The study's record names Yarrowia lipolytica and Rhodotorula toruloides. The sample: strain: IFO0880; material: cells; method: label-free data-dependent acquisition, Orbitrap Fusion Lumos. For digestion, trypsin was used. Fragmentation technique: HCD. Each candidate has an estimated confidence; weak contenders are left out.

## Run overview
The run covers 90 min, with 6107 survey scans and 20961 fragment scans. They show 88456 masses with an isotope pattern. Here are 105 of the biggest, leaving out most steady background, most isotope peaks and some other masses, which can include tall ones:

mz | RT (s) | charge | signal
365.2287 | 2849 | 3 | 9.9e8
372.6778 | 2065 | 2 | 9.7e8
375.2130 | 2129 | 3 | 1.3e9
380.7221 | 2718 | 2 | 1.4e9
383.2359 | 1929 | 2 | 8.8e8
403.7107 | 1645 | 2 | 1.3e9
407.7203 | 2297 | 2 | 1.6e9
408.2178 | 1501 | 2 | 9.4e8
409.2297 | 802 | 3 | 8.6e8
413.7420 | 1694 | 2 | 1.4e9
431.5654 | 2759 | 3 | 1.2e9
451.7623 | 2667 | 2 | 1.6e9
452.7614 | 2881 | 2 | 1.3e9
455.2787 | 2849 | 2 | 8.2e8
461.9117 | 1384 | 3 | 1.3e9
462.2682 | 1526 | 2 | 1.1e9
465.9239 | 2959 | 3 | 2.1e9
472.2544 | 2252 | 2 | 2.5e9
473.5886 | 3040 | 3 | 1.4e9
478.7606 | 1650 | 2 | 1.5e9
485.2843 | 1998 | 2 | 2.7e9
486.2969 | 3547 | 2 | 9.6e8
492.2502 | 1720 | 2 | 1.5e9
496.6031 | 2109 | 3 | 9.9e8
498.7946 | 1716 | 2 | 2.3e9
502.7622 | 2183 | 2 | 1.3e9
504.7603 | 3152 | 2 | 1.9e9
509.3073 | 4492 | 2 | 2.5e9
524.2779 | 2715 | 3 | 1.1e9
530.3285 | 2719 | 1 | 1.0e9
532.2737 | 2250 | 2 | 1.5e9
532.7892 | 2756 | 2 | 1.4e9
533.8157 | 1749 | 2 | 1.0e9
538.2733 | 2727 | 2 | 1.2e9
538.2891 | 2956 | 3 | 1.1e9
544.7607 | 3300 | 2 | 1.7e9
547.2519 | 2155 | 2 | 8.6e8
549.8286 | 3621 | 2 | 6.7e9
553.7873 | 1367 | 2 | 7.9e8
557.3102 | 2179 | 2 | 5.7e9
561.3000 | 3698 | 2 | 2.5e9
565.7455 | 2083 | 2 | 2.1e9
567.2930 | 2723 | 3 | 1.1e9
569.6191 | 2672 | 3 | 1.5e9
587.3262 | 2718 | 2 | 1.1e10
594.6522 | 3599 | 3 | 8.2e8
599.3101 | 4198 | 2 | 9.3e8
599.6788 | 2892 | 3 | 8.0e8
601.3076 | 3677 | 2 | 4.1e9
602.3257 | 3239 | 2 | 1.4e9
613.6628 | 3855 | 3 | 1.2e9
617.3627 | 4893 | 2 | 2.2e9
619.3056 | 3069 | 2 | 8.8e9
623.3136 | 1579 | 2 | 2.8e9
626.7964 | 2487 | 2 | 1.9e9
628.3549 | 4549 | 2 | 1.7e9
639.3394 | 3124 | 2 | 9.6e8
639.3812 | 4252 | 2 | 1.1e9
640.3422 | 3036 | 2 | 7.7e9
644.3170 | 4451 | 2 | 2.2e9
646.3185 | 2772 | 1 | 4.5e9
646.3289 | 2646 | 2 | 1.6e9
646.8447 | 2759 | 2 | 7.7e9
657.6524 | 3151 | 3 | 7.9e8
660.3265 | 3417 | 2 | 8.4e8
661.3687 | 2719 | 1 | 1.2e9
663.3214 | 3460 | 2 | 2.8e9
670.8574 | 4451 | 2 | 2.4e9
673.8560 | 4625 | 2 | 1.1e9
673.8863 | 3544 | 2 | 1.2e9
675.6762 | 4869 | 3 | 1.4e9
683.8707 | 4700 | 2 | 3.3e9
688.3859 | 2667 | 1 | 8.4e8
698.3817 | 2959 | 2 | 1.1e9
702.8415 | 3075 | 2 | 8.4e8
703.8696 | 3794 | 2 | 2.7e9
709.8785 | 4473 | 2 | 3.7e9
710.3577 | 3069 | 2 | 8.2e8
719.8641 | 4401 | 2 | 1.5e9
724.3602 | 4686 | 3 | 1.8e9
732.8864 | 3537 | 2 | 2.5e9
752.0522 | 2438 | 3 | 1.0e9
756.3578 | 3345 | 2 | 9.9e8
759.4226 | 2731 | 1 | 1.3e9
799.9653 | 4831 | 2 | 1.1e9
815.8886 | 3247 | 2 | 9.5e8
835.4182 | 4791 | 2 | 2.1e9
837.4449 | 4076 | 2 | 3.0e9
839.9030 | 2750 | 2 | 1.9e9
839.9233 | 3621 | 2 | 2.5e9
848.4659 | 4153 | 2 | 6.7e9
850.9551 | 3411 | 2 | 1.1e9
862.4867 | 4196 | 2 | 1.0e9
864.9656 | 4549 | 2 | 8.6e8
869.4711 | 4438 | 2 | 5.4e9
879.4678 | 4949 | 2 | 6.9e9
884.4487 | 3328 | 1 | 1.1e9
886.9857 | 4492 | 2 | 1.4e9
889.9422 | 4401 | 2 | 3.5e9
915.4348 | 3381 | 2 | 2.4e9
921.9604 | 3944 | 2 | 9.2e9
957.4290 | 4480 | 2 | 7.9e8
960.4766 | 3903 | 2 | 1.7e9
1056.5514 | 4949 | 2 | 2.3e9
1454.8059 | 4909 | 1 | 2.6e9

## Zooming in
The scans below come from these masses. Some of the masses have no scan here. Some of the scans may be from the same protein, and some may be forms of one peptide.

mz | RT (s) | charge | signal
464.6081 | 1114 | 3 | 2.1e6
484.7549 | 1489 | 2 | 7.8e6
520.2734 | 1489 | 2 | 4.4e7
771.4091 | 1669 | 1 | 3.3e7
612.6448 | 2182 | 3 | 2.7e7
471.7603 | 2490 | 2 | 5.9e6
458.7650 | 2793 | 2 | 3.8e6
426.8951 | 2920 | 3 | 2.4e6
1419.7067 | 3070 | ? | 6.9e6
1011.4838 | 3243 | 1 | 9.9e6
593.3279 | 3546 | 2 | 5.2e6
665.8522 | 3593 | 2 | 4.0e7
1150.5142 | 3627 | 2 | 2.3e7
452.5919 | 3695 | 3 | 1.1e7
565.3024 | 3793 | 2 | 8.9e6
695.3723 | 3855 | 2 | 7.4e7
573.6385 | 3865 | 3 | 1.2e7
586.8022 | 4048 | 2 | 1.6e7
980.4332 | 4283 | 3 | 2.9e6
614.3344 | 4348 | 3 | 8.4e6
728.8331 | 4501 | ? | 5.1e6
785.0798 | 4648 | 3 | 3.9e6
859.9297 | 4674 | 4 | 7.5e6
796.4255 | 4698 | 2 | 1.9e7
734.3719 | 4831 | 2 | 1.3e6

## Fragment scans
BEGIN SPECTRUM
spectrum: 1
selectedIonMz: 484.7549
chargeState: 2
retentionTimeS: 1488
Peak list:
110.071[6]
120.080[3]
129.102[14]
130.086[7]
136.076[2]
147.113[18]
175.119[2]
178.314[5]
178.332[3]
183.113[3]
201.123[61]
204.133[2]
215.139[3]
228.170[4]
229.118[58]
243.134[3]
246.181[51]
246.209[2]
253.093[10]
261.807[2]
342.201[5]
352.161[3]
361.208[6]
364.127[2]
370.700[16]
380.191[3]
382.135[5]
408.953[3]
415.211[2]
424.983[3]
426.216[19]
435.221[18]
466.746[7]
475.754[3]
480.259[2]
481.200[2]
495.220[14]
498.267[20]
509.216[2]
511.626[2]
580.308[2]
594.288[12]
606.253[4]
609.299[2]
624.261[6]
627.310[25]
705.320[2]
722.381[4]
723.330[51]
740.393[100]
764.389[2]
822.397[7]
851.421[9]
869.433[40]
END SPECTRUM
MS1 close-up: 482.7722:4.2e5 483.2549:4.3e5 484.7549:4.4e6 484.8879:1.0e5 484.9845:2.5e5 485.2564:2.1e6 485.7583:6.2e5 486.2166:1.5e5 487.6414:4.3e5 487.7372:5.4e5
Peptide matches:
1. VELEHDVK (99%)
Protein: RHTO0S09e04742g1_1 (RHTO0S_09e04742g, A0A061B4R0)
Annotation: imm(H) 110.071, y1-18 129.102, y1-17 130.086, y1 147.113, a2 201.123, EL-28 internal 215.139, y2-18 228.170, b2 229.118, EL internal 243.134, y2 246.181, HD internal 253.093, b3 342.201, HDV internal 352.161, y3 361.208, EHD-18 internal 364.127, y6^2 370.700, LEH internal 380.191, EHD internal 382.135, y7-18^2 426.216, y7^2 435.221, prec-18^2 475.754, y4-18 480.259, EHDV internal 481.200, LEHD internal 495.220, y4 498.267, y5-18 609.299, y5 627.310, b6-18 705.320, y6-18 722.381, b6 723.330, y6 740.393, b7 822.397, y7-18 851.421, y7 869.433

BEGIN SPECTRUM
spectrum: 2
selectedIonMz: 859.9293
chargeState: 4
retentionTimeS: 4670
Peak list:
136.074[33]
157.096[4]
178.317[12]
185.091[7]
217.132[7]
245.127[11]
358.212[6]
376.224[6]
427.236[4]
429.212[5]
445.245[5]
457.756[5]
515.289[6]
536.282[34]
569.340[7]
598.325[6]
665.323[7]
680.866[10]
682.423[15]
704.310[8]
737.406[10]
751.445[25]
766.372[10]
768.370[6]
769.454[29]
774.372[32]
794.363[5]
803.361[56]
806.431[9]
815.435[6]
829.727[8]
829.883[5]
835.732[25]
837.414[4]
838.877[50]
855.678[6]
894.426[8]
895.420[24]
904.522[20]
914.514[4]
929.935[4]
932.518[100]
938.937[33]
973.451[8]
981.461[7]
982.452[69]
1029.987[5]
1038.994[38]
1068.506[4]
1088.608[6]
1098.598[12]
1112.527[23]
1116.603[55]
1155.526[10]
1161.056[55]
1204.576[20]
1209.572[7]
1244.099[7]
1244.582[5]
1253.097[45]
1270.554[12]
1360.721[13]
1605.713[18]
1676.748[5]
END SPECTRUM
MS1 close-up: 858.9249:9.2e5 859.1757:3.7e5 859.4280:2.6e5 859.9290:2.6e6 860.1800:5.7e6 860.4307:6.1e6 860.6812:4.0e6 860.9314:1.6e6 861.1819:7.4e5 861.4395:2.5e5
Peptide matches:
1. RPTTLLSYPSPFLSSLAPTHDSSSGATEPYTR (99%)
Protein: Uncharacterized protein (FGENESH: predicted gene_17.148, A0A0K3CP77)
Annotation: imm(Y) 136.074, PS-28 internal 157.096, PS internal 185.091, PF-28 internal 217.132, PF internal 245.127, PFL internal 358.212, b7-18^2 376.224, PSPF internal 429.212, SPFL internal 445.245, b8-18^2 457.756, b9^2 515.289, y4 536.282, b5 569.340, b11-18^2 598.325, y5 665.323, b12^2 680.866, b6 682.423, y13^2 704.310, b13^2 737.406, b7-18 751.445, y6 766.372, b7 769.454, y22^3 774.372, y15^2 803.361, b15-18^2 815.435, y24^3 835.732, y7 837.414, y16^2 838.877, prec-17^4 855.678, y8 894.426, y17^2 895.420, a8 904.522, b8-18 914.514, y18-18^2 929.935, b8 932.518, y18^2 938.937, y19-18^2 973.451, y9 981.461, y19^2 982.452, y20-18^2 1029.987, y20^2 1038.994, a10 1088.608, b10-18 1098.598, y21^2 1112.527, b10 1116.603, y11 1155.526, y22^2 1161.056, y23^2 1204.576, y24-18^2 1244.099, y24-17^2 1244.582, y24^2 1253.097, y12 1270.554, b12 1360.721, y15 1605.713, y16 1676.748

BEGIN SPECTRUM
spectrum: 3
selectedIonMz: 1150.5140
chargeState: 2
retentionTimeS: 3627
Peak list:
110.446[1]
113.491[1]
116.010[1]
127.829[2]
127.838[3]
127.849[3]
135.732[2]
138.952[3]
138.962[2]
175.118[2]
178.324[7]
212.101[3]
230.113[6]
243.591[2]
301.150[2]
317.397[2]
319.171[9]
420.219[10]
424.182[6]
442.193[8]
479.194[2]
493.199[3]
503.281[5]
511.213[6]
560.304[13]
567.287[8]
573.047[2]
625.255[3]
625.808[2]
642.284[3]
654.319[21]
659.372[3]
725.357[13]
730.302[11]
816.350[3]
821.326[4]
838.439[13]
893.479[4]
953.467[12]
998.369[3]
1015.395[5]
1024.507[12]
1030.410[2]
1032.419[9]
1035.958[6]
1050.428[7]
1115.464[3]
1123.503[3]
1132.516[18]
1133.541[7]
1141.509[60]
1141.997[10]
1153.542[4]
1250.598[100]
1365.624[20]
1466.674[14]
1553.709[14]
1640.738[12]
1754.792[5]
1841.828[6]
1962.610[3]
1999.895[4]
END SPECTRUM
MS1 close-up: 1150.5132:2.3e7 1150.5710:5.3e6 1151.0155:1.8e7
Peptide matches:
1. QTAGTSNSSTDPEADLASFTGSR (99%)
Protein: BY PROTMAP: gi|472586778|gb|EMS24297.1| U3 small nucleolar RNA-associated protein 13 [Rhodosporidium toruloides NP11] gi|647398191|emb|CDR41850.1| RHTO0S06e07074g1_1 [Rhodosporidium toruloides] (FGENESH: predicted gene_3.463, A0A0K3CG26)
Annotation: y1 175.118, b2-18 212.101, b2 230.113, b3 301.150, y3 319.171, y4 420.219, b5-17 442.193, y5 567.287, y12^2 625.808, b7-18 642.284, y6 654.319, y7 725.357, b8-17 730.302, b9-18 816.350, y8 838.439, y9 953.467, y10 1024.507, b11-18 1032.419, y21^2 1035.958, b11 1050.428, prec-18^2 1141.509, prec-17^2 1141.997, y11 1153.542, y12 1250.598, y13 1365.624, y14 1466.674, y15 1553.709, y16 1640.738, y17 1754.792, y20 1999.895

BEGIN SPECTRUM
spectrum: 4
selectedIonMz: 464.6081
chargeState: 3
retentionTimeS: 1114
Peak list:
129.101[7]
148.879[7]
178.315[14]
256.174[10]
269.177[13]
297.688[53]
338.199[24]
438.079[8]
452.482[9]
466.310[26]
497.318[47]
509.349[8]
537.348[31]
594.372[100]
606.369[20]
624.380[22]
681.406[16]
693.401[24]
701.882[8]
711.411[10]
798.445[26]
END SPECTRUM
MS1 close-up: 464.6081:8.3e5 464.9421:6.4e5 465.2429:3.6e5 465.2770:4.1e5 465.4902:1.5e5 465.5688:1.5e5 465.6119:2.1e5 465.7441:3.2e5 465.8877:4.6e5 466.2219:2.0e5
Peptide matches:
1. RVPIASSSPPPRK (99%)
Protein: Proteophosphoglycan ppg4 (FGENESH: predicted gene_6.331, A0A0K3CF14)
Annotation: y1-18 129.101, b2 256.174, b5^2 269.177, y5^2 297.688, b4 466.310, y4 497.318, b5 537.348, y5 594.372, b6-18 606.369, b6 624.380, y6 681.406, b7-18 693.401, b7 711.411, b8 798.445

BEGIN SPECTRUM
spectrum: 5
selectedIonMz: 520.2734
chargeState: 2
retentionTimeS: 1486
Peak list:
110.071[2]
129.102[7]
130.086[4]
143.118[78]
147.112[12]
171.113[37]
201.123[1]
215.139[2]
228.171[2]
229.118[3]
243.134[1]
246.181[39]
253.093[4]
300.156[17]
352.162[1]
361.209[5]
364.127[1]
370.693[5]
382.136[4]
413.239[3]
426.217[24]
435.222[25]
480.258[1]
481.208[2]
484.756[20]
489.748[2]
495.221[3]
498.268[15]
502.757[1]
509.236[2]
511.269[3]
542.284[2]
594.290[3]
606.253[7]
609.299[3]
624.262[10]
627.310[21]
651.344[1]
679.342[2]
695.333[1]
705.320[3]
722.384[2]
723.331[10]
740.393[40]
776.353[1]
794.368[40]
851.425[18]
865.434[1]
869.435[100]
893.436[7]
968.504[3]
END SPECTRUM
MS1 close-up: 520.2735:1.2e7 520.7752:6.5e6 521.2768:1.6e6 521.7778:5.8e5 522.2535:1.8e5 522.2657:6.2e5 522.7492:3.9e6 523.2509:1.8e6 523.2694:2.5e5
Against scan 1, the neutral mass is about 71.04 Da heavier. The two peak together, so the shorter may have broken off the longer in the ion source. Recurring here: scan 1's y1, y2, y3, y4, y5, y6, y7 and y7^2. Moved by the same mass: scan 1's b2 to 300.156 (b3 here), b3 to 413.239 (b4 here), b6 to 794.368 (b7 here), b7 to 893.436 (b8 here).
Peptide matches:
1. AVELEHDVK (99%)
Protein: RHTO0S09e04742g1_1 (RHTO0S_09e04742g, A0A061B4R0)
Annotation: imm(H) 110.071, y1-18 129.102, y1-17 130.086, a2 143.118, y1 147.112, b2 171.113, VE-28 internal 201.123, EL-28 internal 215.139, y2-18 228.171, VE internal 229.118, EL internal 243.134, y2 246.181, HD internal 253.093, b3 300.156, HDV internal 352.162, y3 361.209, EHD-18 internal 364.127, EHD internal 382.136, b4 413.239, y7-18^2 426.217, y7^2 435.222, y4-18 480.258, EHDV internal 481.208, y8^2 484.756, LEHD internal 495.221, y4 498.268, ELEH internal 509.236, prec-18^2 511.269, b5 542.284, y5-18 609.299, y5 627.310, a6 651.344, b6 679.342, y6-18 722.384, y6 740.393, b7-18 776.353, b7 794.368, y7-18 851.425, y7 869.435, b8 893.436, y8 968.504

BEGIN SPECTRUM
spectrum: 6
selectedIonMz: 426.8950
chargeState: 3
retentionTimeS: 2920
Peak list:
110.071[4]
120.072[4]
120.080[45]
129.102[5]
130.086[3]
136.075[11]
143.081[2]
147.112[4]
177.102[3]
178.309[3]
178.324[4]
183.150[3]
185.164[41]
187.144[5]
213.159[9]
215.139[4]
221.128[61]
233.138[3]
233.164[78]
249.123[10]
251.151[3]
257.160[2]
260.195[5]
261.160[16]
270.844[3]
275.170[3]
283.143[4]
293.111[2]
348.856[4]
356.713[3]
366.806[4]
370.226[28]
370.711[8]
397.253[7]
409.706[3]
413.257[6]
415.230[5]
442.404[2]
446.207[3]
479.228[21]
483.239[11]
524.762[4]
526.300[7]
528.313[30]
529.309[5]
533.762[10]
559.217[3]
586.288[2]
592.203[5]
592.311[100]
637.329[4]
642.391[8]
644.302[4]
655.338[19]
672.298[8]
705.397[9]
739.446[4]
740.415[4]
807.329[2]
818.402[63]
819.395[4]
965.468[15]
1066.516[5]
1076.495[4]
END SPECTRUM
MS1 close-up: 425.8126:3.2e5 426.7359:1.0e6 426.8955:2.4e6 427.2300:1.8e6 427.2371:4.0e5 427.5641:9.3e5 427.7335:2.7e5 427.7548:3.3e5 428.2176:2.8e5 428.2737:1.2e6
Peptide matches:
1. VITFYEEHLK (99%)
Protein: BY PROTMAP: gi|472580654|gb|EMS18438.1| Chromo domain containing protein [Rhodosporidium toruloides NP11] gi|647397141|emb|CDR39941.1| RHTO0S04e12310g1_1 [Rhodosporidium toruloides] (FGENESH: predicted gene_8.484, A0A0K3CIL0)
Annotation: imm(H) 110.071, imm(F) 120.080, y1-18 129.102, y1-17 130.086, imm(Y) 136.075, y1 147.112, a2 185.164, b2 213.159, y2 260.195, y3 397.253, y6^2 409.706, y7^2 483.239, y8-18^2 524.762, y4 526.300, y8^2 533.762, y5-18 637.329, y5 655.338, y6 818.402, y7 965.468, y8 1066.516

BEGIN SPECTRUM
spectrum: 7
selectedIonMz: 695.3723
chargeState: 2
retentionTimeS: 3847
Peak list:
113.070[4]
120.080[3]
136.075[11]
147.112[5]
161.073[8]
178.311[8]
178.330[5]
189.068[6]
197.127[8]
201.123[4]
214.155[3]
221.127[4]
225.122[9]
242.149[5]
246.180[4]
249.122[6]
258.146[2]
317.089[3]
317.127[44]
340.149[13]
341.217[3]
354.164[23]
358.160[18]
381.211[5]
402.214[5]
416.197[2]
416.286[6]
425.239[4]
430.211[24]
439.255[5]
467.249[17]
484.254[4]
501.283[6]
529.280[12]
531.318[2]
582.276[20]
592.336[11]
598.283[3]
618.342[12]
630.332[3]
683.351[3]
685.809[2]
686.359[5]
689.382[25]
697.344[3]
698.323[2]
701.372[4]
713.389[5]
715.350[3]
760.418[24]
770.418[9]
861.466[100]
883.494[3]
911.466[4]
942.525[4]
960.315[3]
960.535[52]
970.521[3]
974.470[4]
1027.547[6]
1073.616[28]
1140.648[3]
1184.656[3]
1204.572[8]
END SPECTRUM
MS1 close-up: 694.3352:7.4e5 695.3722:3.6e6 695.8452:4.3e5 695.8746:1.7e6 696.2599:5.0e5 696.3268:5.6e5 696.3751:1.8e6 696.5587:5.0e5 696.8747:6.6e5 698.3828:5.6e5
Peptide matches:
1. GMQLVTAASDGLVK (99%)
Protein: BY PROTMAP: gi|472586778|gb|EMS24297.1| U3 small nucleolar RNA-associated protein 13 [Rhodosporidium toruloides NP11] gi|647398191|emb|CDR41850.1| RHTO0S06e07074g1_1 [Rhodosporidium toruloides] (FGENESH: predicted gene_3.463, A0A0K3CG26)
Annotation: y1 147.112, a2 161.073, b2 189.068, VT internal 201.123, QL-28 internal 214.155, QL internal 242.149, y2 246.180, b3 317.127, QLV internal 341.217, a4 402.214, y4 416.286, b4 430.211, a5 501.283, b5 529.280, y5 531.318, y12-18^2 592.336, y6 618.342, b6 630.332, b7-18 683.351, prec-18^2 686.359, y7 689.382, b7 701.372, y8 760.418, y9 861.466, y10-18 942.525, y10 960.535, b10 974.470, y11 1073.616, y12-17 1184.656

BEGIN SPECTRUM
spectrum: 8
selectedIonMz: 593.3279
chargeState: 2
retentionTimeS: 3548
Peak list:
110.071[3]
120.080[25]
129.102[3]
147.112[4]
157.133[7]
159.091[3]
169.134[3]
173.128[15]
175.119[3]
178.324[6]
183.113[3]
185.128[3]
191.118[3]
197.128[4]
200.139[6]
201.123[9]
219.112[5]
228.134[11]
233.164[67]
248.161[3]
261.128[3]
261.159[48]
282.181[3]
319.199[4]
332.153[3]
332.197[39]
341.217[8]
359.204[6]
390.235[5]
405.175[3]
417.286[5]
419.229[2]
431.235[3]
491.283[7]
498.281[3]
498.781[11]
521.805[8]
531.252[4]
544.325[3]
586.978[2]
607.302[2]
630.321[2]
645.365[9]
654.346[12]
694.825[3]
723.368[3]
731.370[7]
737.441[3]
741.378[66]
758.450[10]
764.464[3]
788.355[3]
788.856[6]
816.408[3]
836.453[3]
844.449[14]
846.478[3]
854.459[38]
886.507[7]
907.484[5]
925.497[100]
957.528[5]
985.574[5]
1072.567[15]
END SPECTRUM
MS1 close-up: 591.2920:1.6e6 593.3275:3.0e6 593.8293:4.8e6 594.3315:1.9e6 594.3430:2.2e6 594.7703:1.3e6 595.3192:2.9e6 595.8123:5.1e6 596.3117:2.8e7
Peptide matches:
1. LFAISYTAATK (99%)
Protein: BY PROTMAP: gi|472586778|gb|EMS24297.1| U3 small nucleolar RNA-associated protein 13 [Rhodosporidium toruloides NP11] gi|647398191|emb|CDR41850.1| RHTO0S06e07074g1_1 [Rhodosporidium toruloides] (FGENESH: predicted gene_3.463, A0A0K3CG26)
Annotation: imm(F) 120.080, y1-18 129.102, y1 147.112, AI-28 internal 157.133, IS-28 internal 173.128, IS-18 internal 183.113, AI internal 185.128, FA-28 internal 191.118, IS internal 201.123, FA internal 219.112, a2 233.164, y2 248.161, b2 261.159, y3 319.199, b3 332.197, y4 390.235, FAIS internal 419.229, y5 491.283, y6 654.346, y7-18 723.368, y7 741.378, y8-18 836.453, y8 854.459, y9-18 907.484, y9 925.497, y10 1072.567

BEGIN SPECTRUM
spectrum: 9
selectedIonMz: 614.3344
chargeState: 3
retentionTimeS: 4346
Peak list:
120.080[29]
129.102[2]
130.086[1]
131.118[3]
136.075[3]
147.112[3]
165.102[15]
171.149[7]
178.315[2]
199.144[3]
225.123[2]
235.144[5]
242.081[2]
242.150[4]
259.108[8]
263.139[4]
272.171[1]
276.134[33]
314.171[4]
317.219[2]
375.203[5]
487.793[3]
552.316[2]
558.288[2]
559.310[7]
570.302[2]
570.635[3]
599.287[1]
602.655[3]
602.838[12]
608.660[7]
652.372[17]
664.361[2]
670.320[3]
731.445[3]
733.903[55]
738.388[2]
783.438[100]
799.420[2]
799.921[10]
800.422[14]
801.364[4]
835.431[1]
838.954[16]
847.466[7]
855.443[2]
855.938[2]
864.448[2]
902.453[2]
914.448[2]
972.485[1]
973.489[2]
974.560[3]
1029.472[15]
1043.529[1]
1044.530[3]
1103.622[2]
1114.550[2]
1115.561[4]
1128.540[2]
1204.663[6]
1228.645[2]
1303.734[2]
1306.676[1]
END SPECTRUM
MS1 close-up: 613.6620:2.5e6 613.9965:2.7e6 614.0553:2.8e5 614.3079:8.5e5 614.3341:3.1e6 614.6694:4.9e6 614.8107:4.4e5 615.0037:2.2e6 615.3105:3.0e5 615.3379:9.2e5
Peptide matches:
1. FQVYVTESRPFGLGLK (99%)
Protein: Translation initiation factor eIF2B subunit alpha (FGENESH: predicted gene_7.448, A0A0K3CHT7)
Annotation: imm(F) 120.080, y1-18 129.102, y1-17 130.086, imm(Y) 136.075, y1 147.112, VY-28 internal 235.144, b2-17 259.108, VY internal 263.139, b2 276.134, y3 317.219, b3 375.203, y9^2 487.793, y10^2 552.316, y11^2 602.838, prec-17^3 608.660, y12^2 652.372, y7 731.445, y13^2 733.903, b6 738.388, y14^2 783.438, y15^2 847.466, y10 1103.622, y11 1204.663, y12 1303.734

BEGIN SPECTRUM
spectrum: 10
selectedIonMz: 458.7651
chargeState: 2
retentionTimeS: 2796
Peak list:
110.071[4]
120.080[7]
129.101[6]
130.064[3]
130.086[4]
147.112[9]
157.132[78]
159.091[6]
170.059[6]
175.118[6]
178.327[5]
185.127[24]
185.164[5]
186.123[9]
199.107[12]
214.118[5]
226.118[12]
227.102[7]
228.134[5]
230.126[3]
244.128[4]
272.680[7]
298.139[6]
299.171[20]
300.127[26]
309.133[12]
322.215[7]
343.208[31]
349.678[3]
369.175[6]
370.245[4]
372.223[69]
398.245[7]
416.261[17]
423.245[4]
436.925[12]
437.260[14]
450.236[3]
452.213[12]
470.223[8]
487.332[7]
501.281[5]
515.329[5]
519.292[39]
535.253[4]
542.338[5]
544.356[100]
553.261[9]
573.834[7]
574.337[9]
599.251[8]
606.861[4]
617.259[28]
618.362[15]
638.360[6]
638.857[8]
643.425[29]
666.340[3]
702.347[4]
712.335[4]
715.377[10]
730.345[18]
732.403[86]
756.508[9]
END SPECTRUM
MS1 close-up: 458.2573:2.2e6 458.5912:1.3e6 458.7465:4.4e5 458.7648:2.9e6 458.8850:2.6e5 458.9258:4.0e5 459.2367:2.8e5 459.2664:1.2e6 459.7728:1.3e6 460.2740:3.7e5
Peptide matches:
1. ALNVFPQK (99%)
Protein: RHTO0S09e04742g1_1 (RHTO0S_09e04742g, A0A061B4R0)
Annotation: imm(F) 120.080, y1-18 129.101, y1-17 130.086, y1 147.112, a2 157.132, b2 185.127, NV-28 internal 186.123, NV internal 214.118, PQ internal 226.118, LN internal 228.134, b3 299.171, a4 370.245, y3 372.223, b4 398.245, y7^2 423.245, y4-18 501.281, y4 519.292, y5 618.362, y6-17 715.377, y6 732.403

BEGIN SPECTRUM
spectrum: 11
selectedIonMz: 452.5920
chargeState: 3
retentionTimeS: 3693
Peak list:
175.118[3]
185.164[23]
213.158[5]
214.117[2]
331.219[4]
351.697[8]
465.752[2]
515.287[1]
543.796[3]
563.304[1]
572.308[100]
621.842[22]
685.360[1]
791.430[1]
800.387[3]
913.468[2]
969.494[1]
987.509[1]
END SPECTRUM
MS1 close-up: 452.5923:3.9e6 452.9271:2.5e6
Peptide matches:
1. LVGGVLDELERR (99%)
Protein: Uncharacterized protein (FGENESH: predicted gene_17.148, A0A0K3CP77)
Annotation: y1 175.118, a2 185.164, b2 213.158, VGG internal 214.117, y2 331.219, y5^2 351.697, y7^2 465.752, y8^2 515.287, y9^2 543.796, y10-18^2 563.304, y10^2 572.308, y11^2 621.842, y5-17 685.360, y6-17 800.387, y7-17 913.468

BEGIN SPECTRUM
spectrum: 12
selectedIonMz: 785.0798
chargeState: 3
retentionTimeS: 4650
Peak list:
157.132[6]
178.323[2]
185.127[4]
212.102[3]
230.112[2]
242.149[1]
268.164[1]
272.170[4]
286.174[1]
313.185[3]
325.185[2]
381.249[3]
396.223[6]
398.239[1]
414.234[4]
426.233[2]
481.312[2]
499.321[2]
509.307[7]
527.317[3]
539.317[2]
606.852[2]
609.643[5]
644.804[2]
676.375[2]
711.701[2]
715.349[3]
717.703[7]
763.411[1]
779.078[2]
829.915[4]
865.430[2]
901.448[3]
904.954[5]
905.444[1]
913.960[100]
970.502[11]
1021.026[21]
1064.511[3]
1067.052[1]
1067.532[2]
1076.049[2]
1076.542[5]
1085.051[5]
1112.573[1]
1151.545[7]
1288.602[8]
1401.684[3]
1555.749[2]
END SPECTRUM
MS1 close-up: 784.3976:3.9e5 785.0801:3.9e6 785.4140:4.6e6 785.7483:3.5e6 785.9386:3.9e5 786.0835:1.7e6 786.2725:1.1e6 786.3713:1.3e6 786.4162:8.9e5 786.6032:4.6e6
Peptide matches:
1. ALQTLPASGLLHSYSVWQEPR (99%)
Protein: RHTO0S09e04742g1_1 (RHTO0S_09e04742g, A0A061B4R0)
Annotation: a2 157.132, b2 185.127, QT-18 internal 212.102, QT internal 230.112, LQ internal 242.149, y2 272.170, b3 313.185, b4-18 396.223, b4 414.234, PASGL internal 426.233, a5 499.321, b5-18 509.307, b5 527.317, PASGLL internal 539.317, y10^2 644.804, y5 715.349, prec-18^3 779.078, y14^2 829.915, y15^2 865.430, y7 901.448, y16-18^2 904.954, y16-17^2 905.444, y16^2 913.960, y17^2 970.502, y18^2 1021.026, y8 1064.511, y19-18^2 1076.049, y19-17^2 1076.542, y19^2 1085.051, y9 1151.545, y10 1288.602, y11 1401.684

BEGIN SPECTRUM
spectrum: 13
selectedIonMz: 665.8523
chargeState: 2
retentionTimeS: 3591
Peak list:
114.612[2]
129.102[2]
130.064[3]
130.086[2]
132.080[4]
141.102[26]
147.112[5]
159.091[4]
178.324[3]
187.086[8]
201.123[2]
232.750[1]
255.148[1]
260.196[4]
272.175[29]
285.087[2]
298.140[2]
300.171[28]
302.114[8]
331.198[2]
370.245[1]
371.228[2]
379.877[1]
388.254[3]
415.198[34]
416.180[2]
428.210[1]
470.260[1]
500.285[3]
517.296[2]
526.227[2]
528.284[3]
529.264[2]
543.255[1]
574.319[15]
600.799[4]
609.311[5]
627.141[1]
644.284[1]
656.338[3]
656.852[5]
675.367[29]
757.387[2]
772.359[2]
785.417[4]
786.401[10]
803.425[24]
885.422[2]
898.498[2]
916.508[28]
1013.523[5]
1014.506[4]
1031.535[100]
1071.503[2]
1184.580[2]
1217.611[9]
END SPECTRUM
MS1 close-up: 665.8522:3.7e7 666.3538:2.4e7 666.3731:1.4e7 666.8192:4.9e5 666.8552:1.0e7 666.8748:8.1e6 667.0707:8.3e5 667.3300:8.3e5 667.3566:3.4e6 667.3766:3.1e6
Peptide matches:
1. LWDLQTGEQIK (99%)
Protein: BY PROTMAP: gi|472586778|gb|EMS24297.1| U3 small nucleolar RNA-associated protein 13 [Rhodosporidium toruloides NP11] gi|647398191|emb|CDR41850.1| RHTO0S06e07074g1_1 [Rhodosporidium toruloides] (FGENESH: predicted gene_3.463, A0A0K3CG26)
Annotation: y1-18 129.102, y1-17 130.086, y1 147.112, imm(W) 159.091, y2 260.196, a2 272.175, b2 300.171, WD internal 302.114, y3-18 370.245, y3-17 371.228, y3 388.254, b3 415.198, QTGE internal 416.180, GEQI internal 428.210, a4 500.285, y4 517.296, b4 528.284, WDLQ internal 543.255, y5 574.319, y10-17^2 600.799, y10^2 609.311, b5 656.338, prec-18^2 656.852, y6 675.367, b6 757.387, y7-18 785.417, y7-17 786.401, y7 803.425, y8-18 898.498, y8 916.508, y9-18 1013.523, y9-17 1014.506, y9 1031.535, b9 1071.503, y10 1217.611

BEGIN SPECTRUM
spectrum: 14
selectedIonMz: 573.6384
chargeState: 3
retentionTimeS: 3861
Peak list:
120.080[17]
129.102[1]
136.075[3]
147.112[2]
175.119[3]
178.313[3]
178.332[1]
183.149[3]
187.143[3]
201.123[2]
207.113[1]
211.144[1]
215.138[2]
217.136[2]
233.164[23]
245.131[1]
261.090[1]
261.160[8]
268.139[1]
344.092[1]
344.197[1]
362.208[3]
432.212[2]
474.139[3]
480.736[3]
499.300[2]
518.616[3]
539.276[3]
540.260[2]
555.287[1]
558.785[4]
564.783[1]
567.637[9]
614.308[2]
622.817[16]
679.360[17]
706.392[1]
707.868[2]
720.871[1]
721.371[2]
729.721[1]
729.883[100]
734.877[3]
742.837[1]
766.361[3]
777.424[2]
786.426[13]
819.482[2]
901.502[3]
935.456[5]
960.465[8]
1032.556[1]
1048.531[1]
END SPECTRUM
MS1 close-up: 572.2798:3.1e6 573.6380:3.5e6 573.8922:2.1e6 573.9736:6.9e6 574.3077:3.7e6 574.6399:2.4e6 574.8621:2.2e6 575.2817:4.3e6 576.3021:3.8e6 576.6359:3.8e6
Peptide matches:
1. FLTLQRPPPEMSFR (99%)
Protein: Translation initiation factor eIF2B subunit alpha (FGENESH: predicted gene_7.448, A0A0K3CHT7)
Annotation: imm(F) 120.080, y1 175.119, LT-28 internal 187.143, LT internal 215.138, a2 233.164, EM internal 261.090, b2 261.160, b3-18 344.197, b3 362.208, y7^2 432.212, y8^2 480.736, TLQR internal 499.300, y4 540.260, y9^2 558.785, prec-18^3 567.637, y10-17^2 614.308, y10^2 622.817, y11^2 679.360, y12-18^2 720.871, y12-17^2 721.371, y12^2 729.883, y6 766.361, y13-18^2 777.424, y13^2 786.426, y8 960.465

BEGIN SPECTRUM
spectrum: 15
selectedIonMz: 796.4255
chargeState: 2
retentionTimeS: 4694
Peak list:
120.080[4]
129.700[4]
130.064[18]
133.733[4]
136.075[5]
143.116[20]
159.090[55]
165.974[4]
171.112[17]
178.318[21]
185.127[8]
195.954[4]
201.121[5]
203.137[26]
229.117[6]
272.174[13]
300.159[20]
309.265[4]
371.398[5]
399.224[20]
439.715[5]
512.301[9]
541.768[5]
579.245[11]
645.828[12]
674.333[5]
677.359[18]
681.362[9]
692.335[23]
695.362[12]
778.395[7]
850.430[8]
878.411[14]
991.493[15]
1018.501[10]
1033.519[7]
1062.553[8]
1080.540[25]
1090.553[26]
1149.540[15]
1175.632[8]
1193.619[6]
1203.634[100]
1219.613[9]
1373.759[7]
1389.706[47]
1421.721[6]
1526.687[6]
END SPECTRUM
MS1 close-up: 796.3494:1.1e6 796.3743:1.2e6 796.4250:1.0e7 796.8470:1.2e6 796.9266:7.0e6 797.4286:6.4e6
Peptide matches:
1. AVEVIPHSQELWLA (99%)
Protein: RHTO0S09e04742g1_1 (RHTO0S_09e04742g, A0A061B4R0)
Annotation: a2 143.116, imm(W) 159.090, b2 171.112, y2-18 185.127, VE-28 internal 201.121, y2 203.137, VE internal 229.117, b3 300.159, b4 399.224, b5 512.301, PHSQE internal 579.245, PHSQEL internal 692.335, b12^2 695.362, y9-18 1062.553, y9 1080.540, b10 1090.553, y10-18 1175.632, y10 1193.619, b11 1203.634, b12 1389.706, y12 1421.721

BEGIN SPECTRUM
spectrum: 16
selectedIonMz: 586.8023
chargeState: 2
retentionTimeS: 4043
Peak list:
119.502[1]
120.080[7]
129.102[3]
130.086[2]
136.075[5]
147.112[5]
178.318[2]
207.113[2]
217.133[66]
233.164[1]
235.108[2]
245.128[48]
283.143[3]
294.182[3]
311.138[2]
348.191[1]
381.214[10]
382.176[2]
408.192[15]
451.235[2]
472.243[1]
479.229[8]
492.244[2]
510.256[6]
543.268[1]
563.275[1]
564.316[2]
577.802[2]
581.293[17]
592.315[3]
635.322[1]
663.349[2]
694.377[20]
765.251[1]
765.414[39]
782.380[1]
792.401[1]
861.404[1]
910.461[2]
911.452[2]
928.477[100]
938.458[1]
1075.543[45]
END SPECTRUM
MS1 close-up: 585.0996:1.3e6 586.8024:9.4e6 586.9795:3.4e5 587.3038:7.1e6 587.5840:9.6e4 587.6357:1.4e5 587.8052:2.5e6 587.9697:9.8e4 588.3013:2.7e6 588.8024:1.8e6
Peptide matches:
1. PFYALAESFK (99%)
Protein: Translation initiation factor eIF2B subunit alpha (FGENESH: predicted gene_7.448, A0A0K3CHT7)
Annotation: imm(F) 120.080, y1-18 129.102, y1-17 130.086, imm(Y) 136.075, y1 147.112, YA-28 internal 207.113, a2 217.133, YA internal 235.108, b2 245.128, FY-28 internal 283.143, y2 294.182, FY internal 311.138, YAL internal 348.191, y3 381.214, FYA internal 382.176, b3 408.192, a4 451.235, b4 479.229, y4-18 492.244, y4 510.256, a5 564.316, prec-18^2 577.802, y5 581.293, b5 592.315, b6 663.349, y6 694.377, y7 765.414, y8-18 910.461, y8-17 911.452, y8 928.477, y9 1075.543

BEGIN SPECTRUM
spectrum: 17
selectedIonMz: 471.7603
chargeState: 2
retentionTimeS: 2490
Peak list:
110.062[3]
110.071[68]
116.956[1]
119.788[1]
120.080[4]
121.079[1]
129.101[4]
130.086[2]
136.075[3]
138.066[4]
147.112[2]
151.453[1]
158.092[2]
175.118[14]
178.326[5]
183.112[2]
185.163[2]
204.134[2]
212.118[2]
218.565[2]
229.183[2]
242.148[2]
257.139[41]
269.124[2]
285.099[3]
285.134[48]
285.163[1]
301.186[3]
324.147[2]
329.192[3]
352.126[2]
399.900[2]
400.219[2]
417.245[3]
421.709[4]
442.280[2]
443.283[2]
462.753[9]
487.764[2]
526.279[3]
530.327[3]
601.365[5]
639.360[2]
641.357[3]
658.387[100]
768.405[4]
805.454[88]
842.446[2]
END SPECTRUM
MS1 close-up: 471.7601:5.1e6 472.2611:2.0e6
Peptide matches:
1. HFGALLER (98%)
Protein: Translation initiation factor eIF2B subunit alpha (FGENESH: predicted gene_7.448, A0A0K3CHT7)
Annotation: imm(H) 110.071, imm(F) 120.080, y1-17 158.092, y1 175.118, GAL internal 242.148, a2 257.139, b2 285.134, y5^2 301.186, b3-18 324.147, y3-17 400.219, y3 417.245, prec-18^2 462.753, b5 526.279, y4 530.327, y5 601.365, b6 639.360, y6-17 641.357, y6 658.387, b7 768.405, y7 805.454

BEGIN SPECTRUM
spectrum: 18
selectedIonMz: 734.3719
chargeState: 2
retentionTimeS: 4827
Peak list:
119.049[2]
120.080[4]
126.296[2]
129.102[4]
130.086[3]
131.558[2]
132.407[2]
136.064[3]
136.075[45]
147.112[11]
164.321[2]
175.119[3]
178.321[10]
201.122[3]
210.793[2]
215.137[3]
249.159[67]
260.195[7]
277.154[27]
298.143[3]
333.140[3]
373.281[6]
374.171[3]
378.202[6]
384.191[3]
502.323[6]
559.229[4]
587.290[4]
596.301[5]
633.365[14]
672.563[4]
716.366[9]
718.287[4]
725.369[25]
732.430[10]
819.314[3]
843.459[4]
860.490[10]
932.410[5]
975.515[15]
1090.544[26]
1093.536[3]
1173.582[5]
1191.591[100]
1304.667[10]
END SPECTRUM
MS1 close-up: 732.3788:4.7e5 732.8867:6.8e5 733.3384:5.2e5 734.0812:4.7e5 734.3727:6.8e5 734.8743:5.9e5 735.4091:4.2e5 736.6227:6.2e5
Peptide matches:
1. YLTDDQVMELLK (99%)
Protein: BY PROTMAP: gi|472585603|gb|EMS23154.1| splicing factor U2AF 65 kDa subunit [Rhodosporidium toruloides NP11] gi|647400712|emb|CDR46411.1| RHTO0S12e04170g1_1 [Rhodosporidium toruloides] (FGENESH: predicted gene_14.93, A0A0K3CPQ8)
Annotation: y1-18 129.102, y1-17 130.086, imm(Y) 136.075, y1 147.112, LT internal 215.137, a2 249.159, y2 260.195, b2 277.154, y3 373.281, MEL internal 374.171, b3 378.202, y4 502.323, y10-18^2 587.290, y10^2 596.301, y5 633.365, prec-18^2 725.369, y6 732.430, y7-17 843.459, y7 860.490, y8 975.515, y9 1090.544, y10-18 1173.582, y10 1191.591, y11 1304.667

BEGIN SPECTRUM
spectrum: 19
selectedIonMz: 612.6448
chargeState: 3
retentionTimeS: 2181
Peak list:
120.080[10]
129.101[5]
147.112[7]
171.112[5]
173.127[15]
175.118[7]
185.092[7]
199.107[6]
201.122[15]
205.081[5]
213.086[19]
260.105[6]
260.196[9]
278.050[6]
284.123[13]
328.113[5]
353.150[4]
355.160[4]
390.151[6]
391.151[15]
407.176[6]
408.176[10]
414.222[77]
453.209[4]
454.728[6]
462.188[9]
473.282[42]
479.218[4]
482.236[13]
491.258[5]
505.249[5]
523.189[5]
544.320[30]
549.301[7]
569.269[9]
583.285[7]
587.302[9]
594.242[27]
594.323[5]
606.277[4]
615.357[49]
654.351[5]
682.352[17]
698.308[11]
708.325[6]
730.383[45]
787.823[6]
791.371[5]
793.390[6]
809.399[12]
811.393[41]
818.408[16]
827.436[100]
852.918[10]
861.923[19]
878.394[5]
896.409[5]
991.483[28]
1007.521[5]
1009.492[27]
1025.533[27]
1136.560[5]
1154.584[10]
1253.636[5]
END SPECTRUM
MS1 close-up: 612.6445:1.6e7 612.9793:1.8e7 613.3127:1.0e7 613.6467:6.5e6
Peptide matches:
1. LSSASHVEPTPDAAGLQR (99%)
Protein: Proteophosphoglycan ppg4 (FGENESH: predicted gene_6.331, A0A0K3CF14)
Annotation: GL internal 171.112, a2 173.127, y1 175.118, PD-28 internal 185.092, PT internal 199.107, b2 201.122, PD internal 213.086, PDA internal 284.123, PDAA internal 355.160, y8^2 414.222, SHVE internal 453.209, b9^2 454.728, y4 473.282, b10^2 505.249, y5 544.320, b6 583.285, y6 615.357, b7 682.352, y7 730.383, b8-18 793.390, y16-18^2 809.399, b8 811.393, y16^2 818.408, y8 827.436, y17-18^2 852.918, y17^2 861.923, b10-18 991.483, y10-18 1007.521, b10 1009.492, y10 1025.533, y11-18 1136.560, y11 1154.584, y12 1253.636

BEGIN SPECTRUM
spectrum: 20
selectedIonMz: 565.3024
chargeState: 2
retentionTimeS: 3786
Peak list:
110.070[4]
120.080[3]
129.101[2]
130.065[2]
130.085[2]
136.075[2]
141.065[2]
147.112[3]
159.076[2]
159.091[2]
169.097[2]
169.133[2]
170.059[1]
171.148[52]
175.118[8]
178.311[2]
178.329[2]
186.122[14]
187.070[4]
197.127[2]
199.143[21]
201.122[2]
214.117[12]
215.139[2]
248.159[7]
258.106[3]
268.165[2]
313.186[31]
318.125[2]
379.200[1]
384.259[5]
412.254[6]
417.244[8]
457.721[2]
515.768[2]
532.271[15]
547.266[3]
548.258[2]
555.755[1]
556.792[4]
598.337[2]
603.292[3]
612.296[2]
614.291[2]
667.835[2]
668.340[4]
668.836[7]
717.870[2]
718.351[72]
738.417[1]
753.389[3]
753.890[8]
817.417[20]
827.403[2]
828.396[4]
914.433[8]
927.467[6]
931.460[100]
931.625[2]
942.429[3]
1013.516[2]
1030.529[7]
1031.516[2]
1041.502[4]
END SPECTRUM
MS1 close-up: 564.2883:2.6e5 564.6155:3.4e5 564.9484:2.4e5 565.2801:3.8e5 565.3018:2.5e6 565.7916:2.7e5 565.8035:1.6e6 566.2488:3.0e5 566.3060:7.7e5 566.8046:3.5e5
Peptide matches:
1. VVNVWDLER (99%)
Protein: BY PROTMAP: gi|472586778|gb|EMS24297.1| U3 small nucleolar RNA-associated protein 13 [Rhodosporidium toruloides NP11] gi|647398191|emb|CDR41850.1| RHTO0S06e07074g1_1 [Rhodosporidium toruloides] (FGENESH: predicted gene_3.463, A0A0K3CG26)
Annotation: imm(W) 159.091, a2 171.148, y1 175.118, VN-28 internal 186.122, b2 199.143, VN internal 214.117, b3 313.186, a4 384.259, b4 412.254, y3 417.244, y7-17^2 457.721, y8^2 515.768, y4 532.271, prec-17^2 556.792, b5 598.337, y5 718.351, y6 817.417, y7-17 914.433, y7 931.460, y8 1030.529

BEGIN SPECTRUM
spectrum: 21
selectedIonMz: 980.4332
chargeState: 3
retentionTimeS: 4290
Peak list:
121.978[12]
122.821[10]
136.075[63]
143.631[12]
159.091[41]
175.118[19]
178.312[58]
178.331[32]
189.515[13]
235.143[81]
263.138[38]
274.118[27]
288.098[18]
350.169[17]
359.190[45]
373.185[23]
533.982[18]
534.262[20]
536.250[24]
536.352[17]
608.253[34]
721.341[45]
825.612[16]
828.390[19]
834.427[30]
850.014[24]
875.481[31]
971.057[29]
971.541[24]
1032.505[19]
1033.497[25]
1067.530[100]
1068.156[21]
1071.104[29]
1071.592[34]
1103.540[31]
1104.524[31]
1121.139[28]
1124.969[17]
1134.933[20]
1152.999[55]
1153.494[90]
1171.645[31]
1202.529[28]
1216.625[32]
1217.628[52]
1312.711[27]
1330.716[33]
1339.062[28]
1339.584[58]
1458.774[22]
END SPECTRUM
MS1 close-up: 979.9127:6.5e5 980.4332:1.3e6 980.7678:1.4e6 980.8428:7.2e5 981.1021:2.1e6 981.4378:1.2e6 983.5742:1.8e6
Peptide matches:
1. YVSWVGYNEEDNTWEPAANFHAPDK (90%)
Protein: BY PROTMAP: gi|472580654|gb|EMS18438.1| Chromo domain containing protein [Rhodosporidium toruloides NP11] gi|647397141|emb|CDR39941.1| RHTO0S04e12310g1_1 [Rhodosporidium toruloides] (FGENESH: predicted gene_8.484, A0A0K3CIL0)
Annotation: imm(Y) 136.075, imm(W) 159.091, a2 235.143, b2 263.138, b3 350.169, y3 359.190, VSW internal 373.185, y10^2 534.262, b4 536.250, y7 828.390, y10 1067.530, y20^2 1152.999, y20^2+i 1153.494, y21^2 1202.529, y23^2 1339.062, b23^2 1339.584

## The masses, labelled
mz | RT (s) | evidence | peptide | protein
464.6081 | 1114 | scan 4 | RVPIASSSPPPRK | Proteophosphoglycan ppg4 (A0A0K3CF14)
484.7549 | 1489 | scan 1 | VELEHDVK | RHTO0S09e04742g1_1 (A0A061B4R0)
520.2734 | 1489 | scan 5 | AVELEHDVK | RHTO0S09e04742g1_1 (A0A061B4R0)
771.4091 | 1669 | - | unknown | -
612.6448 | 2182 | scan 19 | LSSASHVEPTPDAAGLQR | Proteophosphoglycan ppg4 (A0A0K3CF14)
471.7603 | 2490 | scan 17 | HFGALLER | Translation initiation factor eIF2B subunit alpha (A0A0K3CHT7)
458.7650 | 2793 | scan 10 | ALNVFPQK | RHTO0S09e04742g1_1 (A0A061B4R0)
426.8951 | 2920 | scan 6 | VITFYEEHLK | BY PROTMAP: gi|472580654|gb|EMS18438.1| Chromo domain containing protein [Rhodosporidium toruloides NP11] gi|647397141|emb|CDR39941.1| RHTO0S04e12310g1_1 [Rhodosporidium toruloides] (A0A0K3CIL0)
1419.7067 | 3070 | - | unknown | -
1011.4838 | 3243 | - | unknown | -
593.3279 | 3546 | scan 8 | LFAISYTAATK | BY PROTMAP: gi|472586778|gb|EMS24297.1| U3 small nucleolar RNA-associated protein 13 [Rhodosporidium toruloides NP11] gi|647398191|emb|CDR41850.1| RHTO0S06e07074g1_1 [Rhodosporidium toruloides] (A0A0K3CG26)
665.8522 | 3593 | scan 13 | LWDLQTGEQIK | BY PROTMAP: gi|472586778|gb|EMS24297.1| U3 small nucleolar RNA-associated protein 13 [Rhodosporidium toruloides NP11] gi|647398191|emb|CDR41850.1| RHTO0S06e07074g1_1 [Rhodosporidium toruloides] (A0A0K3CG26)
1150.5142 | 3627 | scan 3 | QTAGTSNSSTDPEADLASFTGSR | BY PROTMAP: gi|472586778|gb|EMS24297.1| U3 small nucleolar RNA-associated protein 13 [Rhodosporidium toruloides NP11] gi|647398191|emb|CDR41850.1| RHTO0S06e07074g1_1 [Rhodosporidium toruloides] (A0A0K3CG26)
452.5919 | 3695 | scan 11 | LVGGVLDELERR | Uncharacterized protein (A0A0K3CP77)
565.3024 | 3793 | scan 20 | VVNVWDLER | BY PROTMAP: gi|472586778|gb|EMS24297.1| U3 small nucleolar RNA-associated protein 13 [Rhodosporidium toruloides NP11] gi|647398191|emb|CDR41850.1| RHTO0S06e07074g1_1 [Rhodosporidium toruloides] (A0A0K3CG26)
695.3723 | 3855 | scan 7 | GMQLVTAASDGLVK | BY PROTMAP: gi|472586778|gb|EMS24297.1| U3 small nucleolar RNA-associated protein 13 [Rhodosporidium toruloides NP11] gi|647398191|emb|CDR41850.1| RHTO0S06e07074g1_1 [Rhodosporidium toruloides] (A0A0K3CG26)
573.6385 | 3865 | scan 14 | FLTLQRPPPEMSFR | Translation initiation factor eIF2B subunit alpha (A0A0K3CHT7)
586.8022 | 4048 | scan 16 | PFYALAESFK | Translation initiation factor eIF2B subunit alpha (A0A0K3CHT7)
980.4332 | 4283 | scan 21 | YVSWVGYNEEDNTWEPAANFHAPDK | BY PROTMAP: gi|472580654|gb|EMS18438.1| Chromo domain containing protein [Rhodosporidium toruloides NP11] gi|647397141|emb|CDR39941.1| RHTO0S04e12310g1_1 [Rhodosporidium toruloides] (A0A0K3CIL0)
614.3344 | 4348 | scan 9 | FQVYVTESRPFGLGLK | Translation initiation factor eIF2B subunit alpha (A0A0K3CHT7)
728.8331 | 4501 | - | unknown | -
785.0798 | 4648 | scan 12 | ALQTLPASGLLHSYSVWQEPR | RHTO0S09e04742g1_1 (A0A061B4R0)
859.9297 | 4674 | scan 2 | RPTTLLSYPSPFLSSLAPTHDSSSGATEPYTR | Uncharacterized protein (A0A0K3CP77)
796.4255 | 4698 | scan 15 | AVEVIPHSQELWLA | RHTO0S09e04742g1_1 (A0A061B4R0)
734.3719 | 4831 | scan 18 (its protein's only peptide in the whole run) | YLTDDQVMELLK | BY PROTMAP: gi|472585603|gb|EMS23154.1| splicing factor U2AF 65 kDa subunit [Rhodosporidium toruloides NP11] gi|647400712|emb|CDR46411.1| RHTO0S12e04170g1_1 [Rhodosporidium toruloides] (A0A0K3CPQ8) (rests on one peptide)

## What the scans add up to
- Scans 1, 5, 10, 12 and 15: 5 peptides of RHTO0S09e04742g1_1 (RHTO0S_09e04742g, A0A061B4R0). These scans cover residues 344-352, 392-405, 532-539 and 770-790 of its 906 residues.
- Scans 2 and 11: 2 peptides of Uncharacterized protein (FGENESH: predicted gene_17.148, A0A0K3CP77). These scans cover residues 145-156 and 293-324 of its 528 residues.
- Scans 3, 7, 8, 13 and 20: 5 peptides of BY PROTMAP: gi|472586778|gb|EMS24297.1| U3 small nucleolar RNA-associated protein 13 [Rhodosporidium toruloides NP11] gi|647398191|emb|CDR41850.1| RHTO0S06e07074g1_1 [Rhodosporidium toruloides] (FGENESH: predicted gene_3.463, A0A0K3CG26). These scans cover residues 227-235, 288-298, 537-547, 619-632 and 735-757 of its 916 residues.
- Scans 4 and 19: 2 peptides of Proteophosphoglycan ppg4 (FGENESH: predicted gene_6.331, A0A0K3CF14). These scans cover residues 370-387 and 829-841 of its 1643 residues.
- Scans 6 and 21: 2 peptides of BY PROTMAP: gi|472580654|gb|EMS18438.1| Chromo domain containing protein [Rhodosporidium toruloides NP11] gi|647397141|emb|CDR39941.1| RHTO0S04e12310g1_1 [Rhodosporidium toruloides] (FGENESH: predicted gene_8.484, A0A0K3CIL0). These scans cover residues 33-57 and 214-223 of its 243 residues.
- Scans 9, 14, 16 and 17: 4 peptides of Translation initiation factor eIF2B subunit alpha (FGENESH: predicted gene_7.448, A0A0K3CHT7). These scans cover residues 25-32, 92-105, 167-182 and 244-253 of its 353 residues.